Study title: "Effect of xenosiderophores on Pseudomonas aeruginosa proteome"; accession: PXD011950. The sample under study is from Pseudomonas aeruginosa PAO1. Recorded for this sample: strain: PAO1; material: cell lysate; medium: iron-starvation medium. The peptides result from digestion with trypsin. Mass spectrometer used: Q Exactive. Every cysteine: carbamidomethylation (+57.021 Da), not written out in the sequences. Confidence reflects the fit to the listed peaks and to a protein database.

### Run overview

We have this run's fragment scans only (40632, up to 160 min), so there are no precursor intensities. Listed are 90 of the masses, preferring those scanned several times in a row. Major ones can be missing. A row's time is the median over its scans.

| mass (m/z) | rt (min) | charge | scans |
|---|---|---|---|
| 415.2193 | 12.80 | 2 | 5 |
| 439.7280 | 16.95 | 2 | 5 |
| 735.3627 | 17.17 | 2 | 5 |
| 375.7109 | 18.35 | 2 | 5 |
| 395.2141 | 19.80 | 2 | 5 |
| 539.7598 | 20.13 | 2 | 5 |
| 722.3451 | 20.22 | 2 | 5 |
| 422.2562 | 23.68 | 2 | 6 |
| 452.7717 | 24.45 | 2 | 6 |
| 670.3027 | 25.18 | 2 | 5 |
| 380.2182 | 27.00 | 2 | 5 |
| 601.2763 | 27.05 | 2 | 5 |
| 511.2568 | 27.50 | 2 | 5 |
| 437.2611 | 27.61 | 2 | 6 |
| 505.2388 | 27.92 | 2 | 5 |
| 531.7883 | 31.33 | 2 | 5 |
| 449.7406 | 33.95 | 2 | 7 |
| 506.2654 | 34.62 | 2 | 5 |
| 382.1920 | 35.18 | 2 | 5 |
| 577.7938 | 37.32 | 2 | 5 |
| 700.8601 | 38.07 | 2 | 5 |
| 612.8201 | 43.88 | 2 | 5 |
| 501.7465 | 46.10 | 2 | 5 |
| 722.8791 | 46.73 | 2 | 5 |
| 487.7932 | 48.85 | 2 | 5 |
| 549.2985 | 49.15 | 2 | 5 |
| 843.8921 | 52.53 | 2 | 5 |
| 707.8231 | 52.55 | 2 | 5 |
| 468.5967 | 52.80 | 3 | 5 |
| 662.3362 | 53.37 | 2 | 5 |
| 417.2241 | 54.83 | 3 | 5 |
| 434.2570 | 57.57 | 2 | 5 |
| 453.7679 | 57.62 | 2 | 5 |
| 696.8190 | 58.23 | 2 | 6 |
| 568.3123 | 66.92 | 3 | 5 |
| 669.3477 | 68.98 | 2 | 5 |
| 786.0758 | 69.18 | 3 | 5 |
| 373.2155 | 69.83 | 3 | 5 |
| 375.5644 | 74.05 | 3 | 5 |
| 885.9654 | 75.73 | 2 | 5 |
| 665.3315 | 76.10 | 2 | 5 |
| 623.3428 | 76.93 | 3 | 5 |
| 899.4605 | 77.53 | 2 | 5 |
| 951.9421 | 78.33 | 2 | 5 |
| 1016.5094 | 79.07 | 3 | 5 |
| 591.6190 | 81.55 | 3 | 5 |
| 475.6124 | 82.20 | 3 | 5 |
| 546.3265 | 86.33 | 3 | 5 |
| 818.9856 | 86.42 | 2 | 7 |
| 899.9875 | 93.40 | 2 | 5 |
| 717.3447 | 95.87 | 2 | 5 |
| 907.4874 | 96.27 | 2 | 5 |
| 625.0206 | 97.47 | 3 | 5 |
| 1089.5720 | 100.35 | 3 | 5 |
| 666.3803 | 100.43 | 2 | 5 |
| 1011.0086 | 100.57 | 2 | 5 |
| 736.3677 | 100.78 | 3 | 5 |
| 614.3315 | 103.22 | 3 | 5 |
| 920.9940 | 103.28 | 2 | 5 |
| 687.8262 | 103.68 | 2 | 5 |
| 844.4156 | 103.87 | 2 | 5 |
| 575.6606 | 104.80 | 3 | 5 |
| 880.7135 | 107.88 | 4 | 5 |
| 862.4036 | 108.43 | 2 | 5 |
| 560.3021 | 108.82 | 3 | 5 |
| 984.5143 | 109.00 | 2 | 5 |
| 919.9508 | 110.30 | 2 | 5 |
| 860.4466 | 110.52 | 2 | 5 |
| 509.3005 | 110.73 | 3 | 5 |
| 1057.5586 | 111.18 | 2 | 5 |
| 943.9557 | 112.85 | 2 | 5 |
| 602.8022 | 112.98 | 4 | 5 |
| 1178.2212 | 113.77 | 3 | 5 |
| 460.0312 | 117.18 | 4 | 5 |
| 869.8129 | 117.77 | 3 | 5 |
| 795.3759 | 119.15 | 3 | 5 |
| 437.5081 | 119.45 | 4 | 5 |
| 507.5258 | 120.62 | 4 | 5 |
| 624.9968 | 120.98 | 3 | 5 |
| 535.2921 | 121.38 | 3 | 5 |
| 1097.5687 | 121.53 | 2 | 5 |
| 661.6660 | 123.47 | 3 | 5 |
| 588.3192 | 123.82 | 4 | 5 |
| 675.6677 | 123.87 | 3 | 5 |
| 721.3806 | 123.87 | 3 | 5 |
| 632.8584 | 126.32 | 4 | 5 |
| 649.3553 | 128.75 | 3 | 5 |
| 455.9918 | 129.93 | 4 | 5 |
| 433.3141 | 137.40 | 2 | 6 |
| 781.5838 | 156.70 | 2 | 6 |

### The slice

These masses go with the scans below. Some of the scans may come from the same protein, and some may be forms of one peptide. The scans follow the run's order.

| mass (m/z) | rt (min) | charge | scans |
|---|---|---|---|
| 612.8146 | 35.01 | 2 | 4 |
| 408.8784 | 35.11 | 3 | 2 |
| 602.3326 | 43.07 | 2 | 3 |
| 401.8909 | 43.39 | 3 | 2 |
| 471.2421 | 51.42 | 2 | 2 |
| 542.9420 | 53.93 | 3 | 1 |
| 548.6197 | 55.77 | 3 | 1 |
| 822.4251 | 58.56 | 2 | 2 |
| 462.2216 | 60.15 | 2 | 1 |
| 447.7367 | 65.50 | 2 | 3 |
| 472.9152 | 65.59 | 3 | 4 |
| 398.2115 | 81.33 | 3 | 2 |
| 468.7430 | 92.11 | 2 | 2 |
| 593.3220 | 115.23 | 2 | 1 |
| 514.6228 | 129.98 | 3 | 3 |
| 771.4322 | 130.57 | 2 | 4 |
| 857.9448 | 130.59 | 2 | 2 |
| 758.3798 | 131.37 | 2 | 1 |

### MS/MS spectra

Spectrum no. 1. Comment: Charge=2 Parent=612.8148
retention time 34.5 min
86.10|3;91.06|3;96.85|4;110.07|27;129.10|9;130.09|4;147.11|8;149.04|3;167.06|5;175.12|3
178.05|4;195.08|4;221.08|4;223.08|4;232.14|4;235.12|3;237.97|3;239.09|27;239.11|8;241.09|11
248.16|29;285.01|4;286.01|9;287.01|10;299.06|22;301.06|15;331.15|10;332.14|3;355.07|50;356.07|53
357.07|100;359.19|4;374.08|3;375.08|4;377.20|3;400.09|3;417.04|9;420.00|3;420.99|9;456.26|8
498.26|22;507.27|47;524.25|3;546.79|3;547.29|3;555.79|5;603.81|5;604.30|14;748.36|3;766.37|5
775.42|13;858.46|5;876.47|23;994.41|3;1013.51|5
Peptide: NPHTGEVIETK
Conf.: 0.99
Peak assignments:
immonium L/I: 86.10
immonium H: 110.07
y1-H2O+: 129.10
y1-NH3+: 130.09
y1+: 147.11
b2-NH3+: 195.08
y2+: 248.16
b3-H2O+: 331.15
b3-NH3+: 332.14
y3-H2O+: 359.19
y3+: 377.20
y9-H2O++: 498.26
y9++: 507.27
y10-H2O++: 546.79
y10-H2O++ isotope: 547.29
y10++: 555.79
parent-H2O++: 603.81
parent-NH3++: 604.30
y7+: 775.42
y8-H2O+: 858.46
y8+: 876.47

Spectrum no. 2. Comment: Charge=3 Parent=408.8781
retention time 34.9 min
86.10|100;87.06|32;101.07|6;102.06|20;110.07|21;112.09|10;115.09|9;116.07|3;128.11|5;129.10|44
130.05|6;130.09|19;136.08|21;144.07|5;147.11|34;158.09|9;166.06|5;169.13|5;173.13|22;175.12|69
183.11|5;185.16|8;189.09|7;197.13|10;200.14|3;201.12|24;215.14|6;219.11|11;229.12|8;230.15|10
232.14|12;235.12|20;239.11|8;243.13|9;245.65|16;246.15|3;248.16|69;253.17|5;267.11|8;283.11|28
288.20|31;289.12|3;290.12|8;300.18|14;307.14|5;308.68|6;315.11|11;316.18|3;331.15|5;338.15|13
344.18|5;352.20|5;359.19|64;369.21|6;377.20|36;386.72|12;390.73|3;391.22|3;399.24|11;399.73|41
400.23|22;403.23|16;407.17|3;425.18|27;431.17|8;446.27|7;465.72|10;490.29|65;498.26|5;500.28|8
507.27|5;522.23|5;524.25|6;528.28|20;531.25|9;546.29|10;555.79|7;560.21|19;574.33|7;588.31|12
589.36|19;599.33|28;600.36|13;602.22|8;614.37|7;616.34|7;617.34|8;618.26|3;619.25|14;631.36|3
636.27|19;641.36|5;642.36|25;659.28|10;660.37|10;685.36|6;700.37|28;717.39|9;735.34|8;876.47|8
The same neutral mass as scan 1, at another charge and at about the same time. The peaks in common include scan 1's y1+, y2+, y3+, y8+, y9++ and y10++.
Peptide: NPHTGEVIETK
Conf.: 0.99
Peak assignments:
immonium L/I: 86.10
a1+: 87.06
immonium E: 102.06
immonium H: 110.07
y2-NH3++: 116.07
y1-H2O+: 129.10
y1-NH3+: 130.09
y1+: 147.11
y2-H2O+: 230.15
y4++: 245.65
y2+: 248.16
b3-H2O+: 331.15
IET internal: 344.18
y3-H2O+: 359.19
y3+: 377.20
HTGE internal: 425.18
y4+: 490.29
y9-H2O++: 498.26
y9++: 507.27
PHTGE internal: 522.23
b10-NH3++: 531.25
y10++: 555.79
y5+: 589.36
b6-H2O+: 618.26
b6-NH3+: 619.25
b6+: 636.27
b7+: 735.34
y8+: 876.47

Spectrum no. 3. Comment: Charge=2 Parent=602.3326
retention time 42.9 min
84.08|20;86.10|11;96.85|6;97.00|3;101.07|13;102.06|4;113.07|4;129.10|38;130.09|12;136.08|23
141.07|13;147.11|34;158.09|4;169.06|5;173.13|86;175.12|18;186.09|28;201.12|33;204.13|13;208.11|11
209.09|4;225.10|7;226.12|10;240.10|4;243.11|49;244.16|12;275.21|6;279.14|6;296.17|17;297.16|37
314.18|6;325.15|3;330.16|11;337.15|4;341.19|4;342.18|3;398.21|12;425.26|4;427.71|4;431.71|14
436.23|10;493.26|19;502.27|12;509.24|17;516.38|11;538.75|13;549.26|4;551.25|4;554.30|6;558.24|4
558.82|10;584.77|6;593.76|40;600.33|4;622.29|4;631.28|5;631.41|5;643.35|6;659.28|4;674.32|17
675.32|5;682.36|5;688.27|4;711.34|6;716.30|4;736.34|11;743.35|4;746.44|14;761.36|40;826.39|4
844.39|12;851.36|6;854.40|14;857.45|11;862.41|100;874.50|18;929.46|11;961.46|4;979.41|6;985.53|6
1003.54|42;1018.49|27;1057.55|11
Peptide: SLEQDDKLKK
Conf.: 0.99
Peak assignments:
immonium K-NH3: 84.08
immonium L/I: 86.10
immonium Q: 101.07
immonium E: 102.06
y1-H2O+: 129.10
y1-NH3+: 130.09
y1+: 147.11
a2+: 173.13
b2+: 201.12
y2+: 275.21
b3+: 330.16
y8-H2O++: 493.26
y8++: 502.27
y4+: 516.38
y9++: 558.82
y5+: 631.41
b6+: 688.27
y6+: 746.44
y7+: 874.50
b8+: 929.46
y8-H2O+: 985.53
y8+: 1003.54
b9+: 1057.55
Another precursor seems to contribute: ANGVTSFEGHGK, 2+, precursor 602.29. Ions: b2+ 186.09, y2+ 204.13, b3+ 243.11, y3+ 341.19, b4+ 342.18, y4+ 398.21, y6+ 674.32, y7+ 761.36, y8+ 862.41, y10+ 1018.49

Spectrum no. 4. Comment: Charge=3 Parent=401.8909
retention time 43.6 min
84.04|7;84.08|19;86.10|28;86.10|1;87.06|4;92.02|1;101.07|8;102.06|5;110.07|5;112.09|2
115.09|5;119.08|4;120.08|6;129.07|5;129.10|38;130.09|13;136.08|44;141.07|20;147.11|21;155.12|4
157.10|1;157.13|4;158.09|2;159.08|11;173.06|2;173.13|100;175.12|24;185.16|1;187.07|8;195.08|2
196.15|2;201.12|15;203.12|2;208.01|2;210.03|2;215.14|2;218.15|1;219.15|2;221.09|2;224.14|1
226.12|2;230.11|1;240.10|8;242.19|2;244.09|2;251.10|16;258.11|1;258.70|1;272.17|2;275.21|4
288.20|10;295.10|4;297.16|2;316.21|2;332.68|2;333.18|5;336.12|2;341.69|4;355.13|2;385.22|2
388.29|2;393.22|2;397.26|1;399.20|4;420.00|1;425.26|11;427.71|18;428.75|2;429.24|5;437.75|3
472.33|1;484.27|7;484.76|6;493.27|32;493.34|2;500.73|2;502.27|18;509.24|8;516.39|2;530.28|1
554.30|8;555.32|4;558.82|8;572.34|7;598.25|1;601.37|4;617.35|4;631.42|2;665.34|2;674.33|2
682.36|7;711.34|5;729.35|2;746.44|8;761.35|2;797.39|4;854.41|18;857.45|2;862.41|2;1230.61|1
Same neutral mass as scan 3, in a different charge state. Shared peaks include that scan's b2+, y1+, y2+, y4+, y5+, y6+, y8++ and y9++.
Peptide: SLEQDDKLKK
Conf.: 0.99
Peak assignments:
immonium E-H2O: 84.04
immonium K-NH3: 84.08
immonium L/I: 86.10
immonium Q: 101.07
immonium E: 102.06
y1-H2O+: 129.10
y1-NH3+: 130.09
y1+: 147.11
a2+: 173.13
b2+: 201.12
y4++: 258.70
y2+: 275.21
y5++: 316.21
y3+: 388.29
y7-H2O++: 428.75
y7-NH3++: 429.24
y7++: 437.75
y8-H2O++: 493.27
y8++: 502.27
y4+: 516.39
y9++: 558.82
y5+: 631.42
y6+: 746.44

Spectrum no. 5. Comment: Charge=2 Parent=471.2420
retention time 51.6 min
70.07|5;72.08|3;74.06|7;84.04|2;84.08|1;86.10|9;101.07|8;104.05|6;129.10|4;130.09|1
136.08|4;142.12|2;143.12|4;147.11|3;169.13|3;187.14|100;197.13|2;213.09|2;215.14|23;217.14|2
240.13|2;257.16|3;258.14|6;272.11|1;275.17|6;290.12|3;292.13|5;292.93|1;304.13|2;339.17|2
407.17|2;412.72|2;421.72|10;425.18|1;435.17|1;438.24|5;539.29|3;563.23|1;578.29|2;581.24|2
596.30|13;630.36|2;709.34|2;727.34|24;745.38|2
Peptide: TLMGTYQK
Conf.: 0.99
Peak assignments:
a1+: 74.06
immonium Q-NH3: 84.04
immonium K-NH3: 84.08
immonium L/I: 86.10
immonium Q: 101.07
immonium M: 104.05
y1-H2O+: 129.10
y1-NH3+: 130.09
immonium Y: 136.08
y1+: 147.11
a2+: 187.14
b2-H2O+: 197.13
b2+: 215.14
y2-H2O+: 257.16
y2-NH3+: 258.14
MGT-H2O internal: 272.11
y2+: 275.17
MGT internal: 290.12
YQ internal: 292.13
y3+: 438.24
y4+: 539.29
y5-H2O+: 578.29
y5+: 596.30
y6-H2O+: 709.34
y6+: 727.34

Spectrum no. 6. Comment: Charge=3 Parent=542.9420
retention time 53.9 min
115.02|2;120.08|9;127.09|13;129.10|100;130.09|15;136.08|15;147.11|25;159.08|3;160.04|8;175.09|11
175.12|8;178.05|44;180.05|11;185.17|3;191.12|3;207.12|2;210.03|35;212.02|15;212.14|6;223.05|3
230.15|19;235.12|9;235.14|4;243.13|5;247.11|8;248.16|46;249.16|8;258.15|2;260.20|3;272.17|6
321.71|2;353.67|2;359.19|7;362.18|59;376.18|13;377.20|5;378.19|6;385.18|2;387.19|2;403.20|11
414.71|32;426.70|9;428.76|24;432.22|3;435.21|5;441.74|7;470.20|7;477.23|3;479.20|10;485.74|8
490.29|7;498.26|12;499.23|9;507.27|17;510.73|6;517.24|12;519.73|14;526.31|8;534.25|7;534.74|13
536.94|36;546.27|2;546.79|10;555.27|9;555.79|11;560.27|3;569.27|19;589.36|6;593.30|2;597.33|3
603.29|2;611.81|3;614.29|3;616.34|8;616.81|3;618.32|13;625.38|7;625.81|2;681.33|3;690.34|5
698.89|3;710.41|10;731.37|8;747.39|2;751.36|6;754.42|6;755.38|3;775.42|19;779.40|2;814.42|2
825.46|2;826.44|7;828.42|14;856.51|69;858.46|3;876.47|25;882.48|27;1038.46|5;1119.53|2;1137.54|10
Relative to scan 1, this peptide measures about 402.19 Da heavier. Recurring here: that scan's y1+, y2+, y3+, y7+, y8+ and y9++.
Peptide: [Gln->pyro-Glu]-QYKNPHTGEVIETK
Conf.: 0.99
Peak assignments:
y1-H2O+: 129.10
y1-NH3+: 130.09
immonium Y: 136.08
y1+: 147.11
y2-H2O+: 230.15
a2+: 247.11
y2+: 248.16
y3-H2O+: 359.19
b6++: 376.18
y3+: 377.20
b3-H2O+: 385.18
TGEV internal: 387.19
b3+: 403.20
b7++: 426.70
y4+: 490.29
y9-H2O++: 498.26
b4-H2O+: 499.23
y9++: 507.27
b9-H2O++: 510.73
b4+: 517.24
b9++: 519.73
parent-H2O+++: 536.94
y10-H2O++: 546.79
b10-H2O++: 560.27
b10++: 569.27
y5+: 589.36
b5+: 614.29
b11-H2O++: 616.81
b11++: 625.81
b12-H2O++: 681.33
b12++: 690.34
b6+: 751.36
y7+: 775.42
y8-H2O+: 858.46
y8+: 876.47
b9+: 1038.46
b10-H2O+: 1119.53
b10+: 1137.54

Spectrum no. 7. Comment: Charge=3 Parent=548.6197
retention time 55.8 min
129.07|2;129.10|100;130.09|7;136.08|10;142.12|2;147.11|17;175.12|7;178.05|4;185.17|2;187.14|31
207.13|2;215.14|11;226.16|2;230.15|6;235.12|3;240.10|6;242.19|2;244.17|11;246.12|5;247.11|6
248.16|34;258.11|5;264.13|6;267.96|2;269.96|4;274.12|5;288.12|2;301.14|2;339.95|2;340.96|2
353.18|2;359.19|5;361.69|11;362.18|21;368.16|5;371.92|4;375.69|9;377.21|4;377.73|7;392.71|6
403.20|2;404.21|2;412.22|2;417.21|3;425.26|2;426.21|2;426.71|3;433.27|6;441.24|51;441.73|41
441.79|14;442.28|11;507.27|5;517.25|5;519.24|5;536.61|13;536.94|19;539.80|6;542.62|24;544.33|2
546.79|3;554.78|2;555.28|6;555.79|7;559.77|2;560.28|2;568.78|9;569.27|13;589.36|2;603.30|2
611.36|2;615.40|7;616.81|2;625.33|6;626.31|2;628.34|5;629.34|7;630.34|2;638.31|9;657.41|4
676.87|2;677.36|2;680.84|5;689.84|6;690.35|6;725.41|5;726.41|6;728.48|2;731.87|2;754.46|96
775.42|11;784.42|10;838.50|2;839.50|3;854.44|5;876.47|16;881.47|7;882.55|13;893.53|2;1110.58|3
Relative to scan 6, the neutral mass is about 17.03 Da heavier. Shared peaks include that scan's y1+, y2+, y3+, y5+, y7+, y8+ and y9++.
Peptide: QYKNPHTGEVIETK
Conf.: 0.99
Peak assignments:
y1-H2O+: 129.10
y1-NH3+: 130.09
immonium Y: 136.08
y1+: 147.11
y2-H2O+: 230.15
y2+: 248.16
a2+: 264.13
b2-H2O+: 274.12
TGE internal: 288.12
y3-H2O+: 359.19
b6-H2O++: 375.69
y3+: 377.21
b3-NH3+: 403.20
b7-H2O++: 426.21
b7-NH3++: 426.71
y9++: 507.27
b4-NH3+: 517.25
b9-H2O++: 519.24
parent-H2O+++: 542.62
y10-H2O++: 546.79
y10++: 555.79
b10-H2O++: 568.78
b10-NH3++: 569.27
y5+: 589.36
b11-H2O++: 625.33
y12++: 676.87
b12-H2O++: 689.84
b12-H2O++ isotope: 690.35
y7+: 775.42
y8+: 876.47
y10+: 1110.58

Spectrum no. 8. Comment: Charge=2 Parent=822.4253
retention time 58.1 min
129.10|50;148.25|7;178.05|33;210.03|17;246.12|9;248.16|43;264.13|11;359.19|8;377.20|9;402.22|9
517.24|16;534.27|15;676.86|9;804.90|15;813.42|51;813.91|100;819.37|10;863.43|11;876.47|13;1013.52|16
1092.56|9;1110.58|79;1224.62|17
Same neutral mass as scan 7, at another charge, but 2 min later. Shared peaks include that scan's y2+, y3+, y8+, y10+ and y12++.
Peptide: QYKNPHTGEVIETK
Conf.: 0.99
Peak assignments:
y1-H2O+: 129.10
y2+: 248.16
a2+: 264.13
y3-H2O+: 359.19
y3+: 377.20
b3-H2O+: 402.22
b4-NH3+: 517.24
b4+: 534.27
y12++: 676.86
parent-H2O++: 813.42
parent-NH3++: 813.91
y8+: 876.47
y9+: 1013.52
y10-H2O+: 1092.56
y10+: 1110.58
y11+: 1224.62

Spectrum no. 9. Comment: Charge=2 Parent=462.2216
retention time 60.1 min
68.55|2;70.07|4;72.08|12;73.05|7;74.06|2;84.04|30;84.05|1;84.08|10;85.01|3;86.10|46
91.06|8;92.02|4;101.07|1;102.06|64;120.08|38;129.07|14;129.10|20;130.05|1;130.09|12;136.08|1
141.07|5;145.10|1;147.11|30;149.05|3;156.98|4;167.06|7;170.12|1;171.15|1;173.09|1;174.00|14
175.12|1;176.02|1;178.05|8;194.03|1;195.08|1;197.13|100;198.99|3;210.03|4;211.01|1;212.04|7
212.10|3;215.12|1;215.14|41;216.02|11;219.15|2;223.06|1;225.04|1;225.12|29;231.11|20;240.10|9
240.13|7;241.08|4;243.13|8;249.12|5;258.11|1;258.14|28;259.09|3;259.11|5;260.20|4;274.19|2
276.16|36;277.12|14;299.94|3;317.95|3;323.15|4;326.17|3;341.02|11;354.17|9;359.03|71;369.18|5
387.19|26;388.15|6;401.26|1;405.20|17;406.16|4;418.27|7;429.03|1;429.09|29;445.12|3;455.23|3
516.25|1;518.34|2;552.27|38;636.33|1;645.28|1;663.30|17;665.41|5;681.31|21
Peptide: ELEFEEK
Conf.: 0.90
Other contenders: EIEFEEK - 0.10
These differ only by I and L, which have the same mass.
Peak assignments (top candidate):
immonium E-H2O: 84.04
immonium K-NH3: 84.08
immonium L/I: 86.10
a1+: 102.06
immonium F: 120.08
y1-H2O+: 129.10
y1-NH3+: 130.09
y1+: 147.11
a2+: 215.14
b2-H2O+: 225.12
b2+: 243.13
EF-CO internal: 249.12
y2-H2O+: 258.14
EF-H2O internal: 259.11
y2+: 276.16
EF internal: 277.12
b3-H2O+: 354.17
y3-H2O+: 387.19
y3+: 405.20
EFE internal: 406.16
y4+: 552.27
y5-H2O+: 663.30
y5+: 681.31

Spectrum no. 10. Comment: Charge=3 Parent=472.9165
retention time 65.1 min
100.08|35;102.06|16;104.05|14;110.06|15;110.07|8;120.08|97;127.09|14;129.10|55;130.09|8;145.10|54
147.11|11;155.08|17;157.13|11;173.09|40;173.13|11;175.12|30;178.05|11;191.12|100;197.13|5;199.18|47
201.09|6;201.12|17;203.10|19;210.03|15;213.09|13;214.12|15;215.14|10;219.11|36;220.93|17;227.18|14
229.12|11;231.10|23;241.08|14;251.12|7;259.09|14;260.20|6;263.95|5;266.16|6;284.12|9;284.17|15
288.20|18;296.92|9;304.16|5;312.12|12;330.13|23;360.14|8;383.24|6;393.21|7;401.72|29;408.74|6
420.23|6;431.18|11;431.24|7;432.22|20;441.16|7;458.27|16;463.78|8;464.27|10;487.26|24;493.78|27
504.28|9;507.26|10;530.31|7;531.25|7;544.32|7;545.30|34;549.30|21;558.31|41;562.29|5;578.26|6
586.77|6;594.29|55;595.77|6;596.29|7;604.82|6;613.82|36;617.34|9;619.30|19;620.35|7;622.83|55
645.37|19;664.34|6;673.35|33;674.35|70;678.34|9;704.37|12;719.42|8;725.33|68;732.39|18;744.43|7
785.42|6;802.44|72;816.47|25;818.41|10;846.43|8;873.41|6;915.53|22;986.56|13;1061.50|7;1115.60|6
Peptide: ATEEAIKELQER
Conf.: 0.99
Peak assignments:
immonium E: 102.06
a2+: 145.10
b2-H2O+: 155.08
b2+: 173.09
y1+: 175.12
b3-H2O+: 284.12
y2+: 304.16
EEA-H2O internal: 312.12
EEA internal: 330.13
TEE internal: 360.14
y6-NH3++: 393.21
y6++: 401.72
b4+: 431.18
y3+: 432.22
y7++: 458.27
y8++: 493.78
y4+: 545.30
y9-H2O++: 549.30
y9++: 558.31
y10-H2O++: 613.82
y10++: 622.83
y11-H2O++: 664.34
y11++: 673.35
y5+: 674.35
y6-NH3+: 785.42
y6+: 802.44
y7+: 915.53
y8+: 986.56
y9+: 1115.60

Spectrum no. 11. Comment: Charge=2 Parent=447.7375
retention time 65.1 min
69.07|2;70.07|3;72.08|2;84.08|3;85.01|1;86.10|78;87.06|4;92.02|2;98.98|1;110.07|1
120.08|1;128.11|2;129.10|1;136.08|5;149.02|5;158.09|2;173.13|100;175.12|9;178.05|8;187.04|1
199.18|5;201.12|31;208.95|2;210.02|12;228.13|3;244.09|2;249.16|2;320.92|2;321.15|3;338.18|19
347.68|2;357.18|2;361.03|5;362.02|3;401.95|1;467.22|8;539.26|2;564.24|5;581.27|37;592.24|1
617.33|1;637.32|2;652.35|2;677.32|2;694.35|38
Peptide: SLINEYR
Conf.: 0.99
Peak assignments:
immonium L/I: 86.10
immonium N: 87.06
immonium Y: 136.08
y1-NH3+: 158.09
a2+: 173.13
y1+: 175.12
b2+: 201.12
IN internal: 228.13
NE internal: 244.09
y2-NH3+: 321.15
y2+: 338.18
y5++: 347.68
INE internal: 357.18
y3+: 467.22
y4-NH3+: 564.24
y4+: 581.27
y5-NH3+: 677.32
y5+: 694.35

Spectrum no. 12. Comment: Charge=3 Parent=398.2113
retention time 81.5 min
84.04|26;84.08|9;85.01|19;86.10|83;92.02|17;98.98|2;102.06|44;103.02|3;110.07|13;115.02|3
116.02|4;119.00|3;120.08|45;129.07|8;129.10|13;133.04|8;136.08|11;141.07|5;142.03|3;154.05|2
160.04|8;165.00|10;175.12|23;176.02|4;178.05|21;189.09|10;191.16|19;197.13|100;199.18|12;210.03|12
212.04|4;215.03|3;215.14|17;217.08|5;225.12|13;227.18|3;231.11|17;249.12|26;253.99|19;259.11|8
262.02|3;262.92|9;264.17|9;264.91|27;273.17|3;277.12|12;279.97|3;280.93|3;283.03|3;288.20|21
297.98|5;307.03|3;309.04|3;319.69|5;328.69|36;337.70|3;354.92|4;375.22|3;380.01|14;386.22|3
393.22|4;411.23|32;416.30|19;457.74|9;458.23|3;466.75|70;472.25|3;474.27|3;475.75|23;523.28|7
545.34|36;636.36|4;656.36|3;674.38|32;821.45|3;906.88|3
Against scan 9, the neutral mass is about 269.18 Da heavier. Moved by the same mass: that scan's y1+ to 416.30 (y3+ here), y2+ to 545.34 (y4+ here), y3+ to 674.38 (y5+ here), y4+ to 821.45 (y6+ here).
Peptide: ELEFEEKLR
Conf.: 0.99
Peak assignments:
immonium E-H2O: 84.04
immonium K-NH3: 84.08
immonium L/I: 86.10
a1+: 102.06
immonium F: 120.08
y1+: 175.12
a2+: 215.14
b2-H2O+: 225.12
EF-CO internal: 249.12
EF-H2O internal: 259.11
y4-H2O++: 264.17
y4++: 273.17
EF internal: 277.12
y2+: 288.20
y5-H2O++: 328.69
y5++: 337.70
y6++: 411.23
y3+: 416.30
y7-H2O++: 466.75
y7++: 475.75
y4+: 545.34
y5+: 674.38
y6+: 821.45

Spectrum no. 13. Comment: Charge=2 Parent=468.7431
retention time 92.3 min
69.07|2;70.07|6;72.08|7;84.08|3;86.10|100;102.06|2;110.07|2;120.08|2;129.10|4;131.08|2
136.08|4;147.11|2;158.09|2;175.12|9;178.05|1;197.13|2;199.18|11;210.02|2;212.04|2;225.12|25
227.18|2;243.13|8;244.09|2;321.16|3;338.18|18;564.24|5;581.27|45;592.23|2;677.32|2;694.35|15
Relative to scan 11, the neutral mass is about 42.01 Da heavier. Recurring here: scan 11's y1+, y2+, y4+ and y5+. Moved by the same mass: scan 11's b2+ to 243.13.
Peptide: [Acetyl]-SLINEYR
Conf.: 0.99
Peak assignments:
immonium L/I: 86.10
a1+: 102.06
immonium Y: 136.08
y1-NH3+: 158.09
y1+: 175.12
LI-CO internal: 199.18
b2-H2O+: 225.12
LI internal: 227.18
b2+: 243.13
NE internal: 244.09
y2-NH3+: 321.16
y2+: 338.18
y4-NH3+: 564.24
y4+: 581.27
y5-NH3+: 677.32
y5+: 694.35

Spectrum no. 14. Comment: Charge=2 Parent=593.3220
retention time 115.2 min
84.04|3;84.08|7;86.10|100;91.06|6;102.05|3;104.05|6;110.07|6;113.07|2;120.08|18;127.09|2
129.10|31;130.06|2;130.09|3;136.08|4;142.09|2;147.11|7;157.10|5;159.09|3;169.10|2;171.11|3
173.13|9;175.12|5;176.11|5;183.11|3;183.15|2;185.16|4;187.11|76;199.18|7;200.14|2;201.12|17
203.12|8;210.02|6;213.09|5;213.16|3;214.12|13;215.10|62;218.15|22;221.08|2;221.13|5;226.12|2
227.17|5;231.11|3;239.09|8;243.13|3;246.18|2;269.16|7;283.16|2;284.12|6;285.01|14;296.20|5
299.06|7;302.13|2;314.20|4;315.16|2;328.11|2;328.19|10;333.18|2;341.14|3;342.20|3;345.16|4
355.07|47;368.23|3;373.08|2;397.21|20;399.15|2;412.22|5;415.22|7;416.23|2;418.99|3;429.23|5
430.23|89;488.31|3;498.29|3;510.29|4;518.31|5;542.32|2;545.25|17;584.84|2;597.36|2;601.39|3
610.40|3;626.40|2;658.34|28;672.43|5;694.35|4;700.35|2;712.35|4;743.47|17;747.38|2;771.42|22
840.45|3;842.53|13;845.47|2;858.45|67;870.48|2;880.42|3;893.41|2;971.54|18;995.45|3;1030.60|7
Peptide: DVISLLDPDAK
Conf.: 0.99
Peak assignments:
immonium K-NH3: 84.08
immonium L/I: 86.10
y1-H2O+: 129.10
y1-NH3+: 130.09
y1+: 147.11
VI-CO internal: 185.16
a2+: 187.11
LL-CO internal: 199.18
y2-H2O+: 200.14
y2-NH3+: 201.12
DP internal: 213.09
VI internal: 213.16
b2+: 215.10
y2+: 218.15
LL internal: 227.17
PDA internal: 284.12
ISL-H2O internal: 296.20
ISL internal: 314.20
y3-H2O+: 315.16
DPD internal: 328.11
b3+: 328.19
y3+: 333.18
LLD internal: 342.20
b4-H2O+: 397.21
DPDA internal: 399.15
y4-H2O+: 412.22
b4+: 415.22
SLLD internal: 429.23
y4+: 430.23
b5-H2O+: 510.29
y5+: 545.25
y6+: 658.34
y7+: 771.42
y8-H2O+: 840.45
y8+: 858.45
y9+: 971.54
Another precursor seems to contribute: GVGMVAALELVK, 2+, precursor 593.85. Ions: b2+ 157.10, b3+ 214.12, y2+ 246.18, b4+ 345.16, y4+ 488.31, y5+ 601.39, y6+ 672.43, y7+ 743.47, y8+ 842.53, y10+ 1030.60

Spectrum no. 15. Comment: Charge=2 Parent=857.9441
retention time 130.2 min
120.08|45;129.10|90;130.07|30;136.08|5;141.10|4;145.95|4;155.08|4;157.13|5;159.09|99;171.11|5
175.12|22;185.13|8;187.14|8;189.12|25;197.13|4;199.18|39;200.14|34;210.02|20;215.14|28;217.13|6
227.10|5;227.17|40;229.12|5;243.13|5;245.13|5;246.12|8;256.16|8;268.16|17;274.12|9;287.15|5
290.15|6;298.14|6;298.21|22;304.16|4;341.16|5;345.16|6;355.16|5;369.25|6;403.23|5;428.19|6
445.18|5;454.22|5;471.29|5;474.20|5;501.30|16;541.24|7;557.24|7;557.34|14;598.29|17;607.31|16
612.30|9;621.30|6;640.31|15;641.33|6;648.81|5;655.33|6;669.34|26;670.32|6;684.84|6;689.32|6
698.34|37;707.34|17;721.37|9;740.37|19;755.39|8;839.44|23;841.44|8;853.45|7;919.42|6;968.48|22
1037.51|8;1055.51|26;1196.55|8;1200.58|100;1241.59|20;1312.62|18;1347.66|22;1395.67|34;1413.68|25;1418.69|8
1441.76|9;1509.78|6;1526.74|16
Peptide: AKWGPEAVESWATLLG
Conf.: 0.99
Peak assignments:
immonium W: 159.09
y2-H2O+: 171.11
y2+: 189.12
b2+: 200.14
PEA internal: 298.14
WGP internal: 341.16
SWA internal: 345.16
GPEA internal: 355.16
ESWA internal: 474.20
b11-H2O++: 612.30
b11++: 621.30
b6+: 669.34
b13-H2O++: 698.34
b13++: 707.34
b7+: 740.37
b8+: 839.44
b9+: 968.48
b10+: 1055.51
b11+: 1241.59
b12+: 1312.62
b13-H2O+: 1395.67
b13+: 1413.68

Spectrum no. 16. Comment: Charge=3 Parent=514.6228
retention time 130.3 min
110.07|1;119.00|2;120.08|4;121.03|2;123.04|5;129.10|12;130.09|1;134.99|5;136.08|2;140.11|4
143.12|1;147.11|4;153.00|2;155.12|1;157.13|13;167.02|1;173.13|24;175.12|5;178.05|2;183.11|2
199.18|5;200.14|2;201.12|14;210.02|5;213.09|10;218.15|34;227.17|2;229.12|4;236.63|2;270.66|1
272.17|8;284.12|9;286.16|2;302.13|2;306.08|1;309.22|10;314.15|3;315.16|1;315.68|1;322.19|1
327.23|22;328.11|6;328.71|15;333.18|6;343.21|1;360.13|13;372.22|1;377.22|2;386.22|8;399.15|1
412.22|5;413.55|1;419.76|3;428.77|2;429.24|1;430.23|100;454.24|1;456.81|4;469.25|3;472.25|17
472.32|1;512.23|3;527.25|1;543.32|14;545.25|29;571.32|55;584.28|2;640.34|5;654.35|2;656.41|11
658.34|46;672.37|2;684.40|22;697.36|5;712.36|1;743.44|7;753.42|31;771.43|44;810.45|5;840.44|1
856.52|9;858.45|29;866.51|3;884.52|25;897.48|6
Relative to scan 14, this peptide measures about 356.22 Da heavier. Recurring here: that scan's y1+, y2+, y3+, y4+, y5+, y6+ and y8+. Shifted by that mass: scan 14's b2+ to 571.32 (b5+ here), b3+ to 684.40 (b6+ here), b4+ to 771.43 (b7+ here).
Peptide: SLRDVISLLDPDAK
Conf.: 0.99
Peak assignments:
y1-H2O+: 129.10
y1-NH3+: 130.09
y1+: 147.11
a2+: 173.13
b2-H2O+: 183.11
LL-CO internal: 199.18
y2-H2O+: 200.14
b2+: 201.12
DP internal: 213.09
y2+: 218.15
LL internal: 227.17
LD internal: 229.12
b4++: 236.63
PDA internal: 284.12
b5++: 286.16
y3-H2O+: 315.16
DPD internal: 328.11
y3+: 333.18
b7-H2O++: 377.22
b7++: 386.22
DPDA internal: 399.15
y4-H2O+: 412.22
SLLD internal: 429.24
y4+: 430.23
b4-H2O+: 454.24
b4+: 472.25
y5-H2O+: 527.25
a5+: 543.32
y5+: 545.25
b5+: 571.32
a6+: 656.41
y6+: 658.34
b6+: 684.40
a7+: 743.44
b7-H2O+: 753.42
b7+: 771.43
y8-H2O+: 840.44
a8+: 856.52
y8+: 858.45
b8-H2O+: 866.51
b8+: 884.52

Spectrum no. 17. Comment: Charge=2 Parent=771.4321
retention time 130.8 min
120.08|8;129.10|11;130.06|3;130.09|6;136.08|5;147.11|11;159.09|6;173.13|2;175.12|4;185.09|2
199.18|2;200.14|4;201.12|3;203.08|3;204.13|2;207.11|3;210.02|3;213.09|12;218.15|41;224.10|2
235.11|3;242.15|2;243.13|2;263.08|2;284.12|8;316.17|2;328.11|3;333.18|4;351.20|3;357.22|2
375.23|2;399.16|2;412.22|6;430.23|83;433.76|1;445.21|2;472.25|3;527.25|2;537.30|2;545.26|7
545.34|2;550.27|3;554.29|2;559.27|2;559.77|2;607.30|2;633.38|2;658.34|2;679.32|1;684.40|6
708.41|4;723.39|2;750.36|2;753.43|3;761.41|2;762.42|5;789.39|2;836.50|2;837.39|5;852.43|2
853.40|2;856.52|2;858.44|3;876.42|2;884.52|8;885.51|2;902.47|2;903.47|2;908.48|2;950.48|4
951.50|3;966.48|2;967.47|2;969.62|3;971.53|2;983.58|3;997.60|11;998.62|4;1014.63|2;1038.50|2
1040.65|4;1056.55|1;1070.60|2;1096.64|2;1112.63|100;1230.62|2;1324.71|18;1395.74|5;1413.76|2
Same neutral mass as scan 16, in a different charge state. Shared peaks include scan 16's b6+, b8+, y1+, y2+, y3+, y4+, y5+ and y6+.
Peptide: SLRDVISLLDPDAK
Conf.: 0.99
Peak assignments:
y1-H2O+: 129.10
y1-NH3+: 130.09
y1+: 147.11
a2+: 173.13
DP-CO internal: 185.09
y2-H2O+: 200.14
b2+: 201.12
DP internal: 213.09
y2+: 218.15
PDA internal: 284.12
DPD internal: 328.11
y3+: 333.18
b3+: 357.22
y4-H2O+: 412.22
y4+: 430.23
b8-H2O++: 433.76
b4+: 472.25
y5-H2O+: 527.25
y5+: 545.26
b5-NH3+: 554.29
y6+: 658.34
b6+: 684.40
b7-H2O+: 753.43
parent-H2O++: 762.42
a8+: 856.52
b8+: 884.52
y9+: 971.53
b9+: 997.60
y10+: 1070.60
b10+: 1112.63
b12+: 1324.71
b13+: 1395.74

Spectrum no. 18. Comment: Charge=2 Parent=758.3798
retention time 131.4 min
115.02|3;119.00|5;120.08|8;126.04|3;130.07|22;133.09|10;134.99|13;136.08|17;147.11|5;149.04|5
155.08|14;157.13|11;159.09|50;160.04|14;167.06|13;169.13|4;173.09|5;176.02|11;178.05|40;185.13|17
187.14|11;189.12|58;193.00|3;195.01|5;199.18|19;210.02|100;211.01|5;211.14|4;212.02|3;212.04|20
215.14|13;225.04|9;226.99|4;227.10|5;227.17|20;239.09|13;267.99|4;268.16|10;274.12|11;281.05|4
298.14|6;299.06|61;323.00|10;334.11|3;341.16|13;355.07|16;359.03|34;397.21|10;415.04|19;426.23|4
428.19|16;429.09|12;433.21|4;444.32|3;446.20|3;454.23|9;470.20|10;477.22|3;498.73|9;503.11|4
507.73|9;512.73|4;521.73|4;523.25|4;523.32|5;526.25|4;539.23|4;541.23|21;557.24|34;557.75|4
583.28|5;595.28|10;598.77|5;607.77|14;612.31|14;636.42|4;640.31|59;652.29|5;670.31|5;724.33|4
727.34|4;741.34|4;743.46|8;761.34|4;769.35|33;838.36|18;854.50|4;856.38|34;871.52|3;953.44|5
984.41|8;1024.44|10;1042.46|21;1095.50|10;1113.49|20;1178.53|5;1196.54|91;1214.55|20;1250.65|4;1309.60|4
Relative to scan 15, the neutral mass is about 199.13 Da lighter. Shared peaks include that scan's y2+. Moved by the same mass: that scan's b6+ to 470.20 (b4+ here), b7+ to 541.23 (b5+ here), b8+ to 640.31 (b6+ here), b9+ to 769.35 (b7+ here), b10+ to 856.38 (b8+ here).
Peptide: WGPEAVESWATLLG
Conf.: 0.99
Peak assignments:
immonium W: 159.09
y2+: 189.12
PEA internal: 298.14
b3+: 341.16
PEAV internal: 397.21
SWAT internal: 446.20
b4+: 470.20
PEAVE internal: 526.25
b5+: 541.23
a6+: 612.31
b6+: 640.31
b7+: 769.35
b8-H2O+: 838.36
b8+: 856.38
b9+: 1042.46
b10-H2O+: 1095.50
b10+: 1113.49
b11-H2O+: 1196.54
b11+: 1214.55

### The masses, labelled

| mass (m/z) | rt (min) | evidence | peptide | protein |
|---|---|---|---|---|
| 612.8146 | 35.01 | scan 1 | NPHTGEVIETK | mvaT |
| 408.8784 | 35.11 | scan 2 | NPHTGEVIETK | mvaT |
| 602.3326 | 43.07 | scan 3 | SLEQDDKLKK | mvaT |
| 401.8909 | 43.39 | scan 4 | SLEQDDKLKK | mvaT |
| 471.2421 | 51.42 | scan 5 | TLMGTYQK | mvaT |
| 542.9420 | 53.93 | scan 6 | [Gln->pyro-Glu]-QYKNPHTGEVIETK | mvaT |
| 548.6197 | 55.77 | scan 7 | QYKNPHTGEVIETK | mvaT |
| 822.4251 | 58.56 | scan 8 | QYKNPHTGEVIETK | mvaT |
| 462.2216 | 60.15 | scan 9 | ELEFEEK | mvaT |
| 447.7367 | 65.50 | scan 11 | SLINEYR | mvaT |
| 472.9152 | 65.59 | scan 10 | ATEEAIKELQER | mvaT |
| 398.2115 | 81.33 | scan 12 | ELEFEEKLR | mvaT |
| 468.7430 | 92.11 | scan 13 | [Acetyl]-SLINEYR | mvaT |
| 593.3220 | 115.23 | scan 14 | DVISLLDPDAK | mvaT |
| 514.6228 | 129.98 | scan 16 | SLRDVISLLDPDAK | mvaT |
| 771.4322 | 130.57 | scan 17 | SLRDVISLLDPDAK | mvaT |
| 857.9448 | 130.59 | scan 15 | AKWGPEAVESWATLLG | mvaT |
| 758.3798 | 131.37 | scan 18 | WGPEAVESWATLLG | mvaT |

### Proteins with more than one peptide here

- Scans 1, 2, 3, 4, 5, 6, 7, 8, 9, 10, 11, 12, 13, 14, 15, 16, 17 and 18: 12 peptides of MvaT (mvaT, Q9HW86). These scans cover residues 2-20, 23-63, 84-97 and 109-124 of its 124 residues.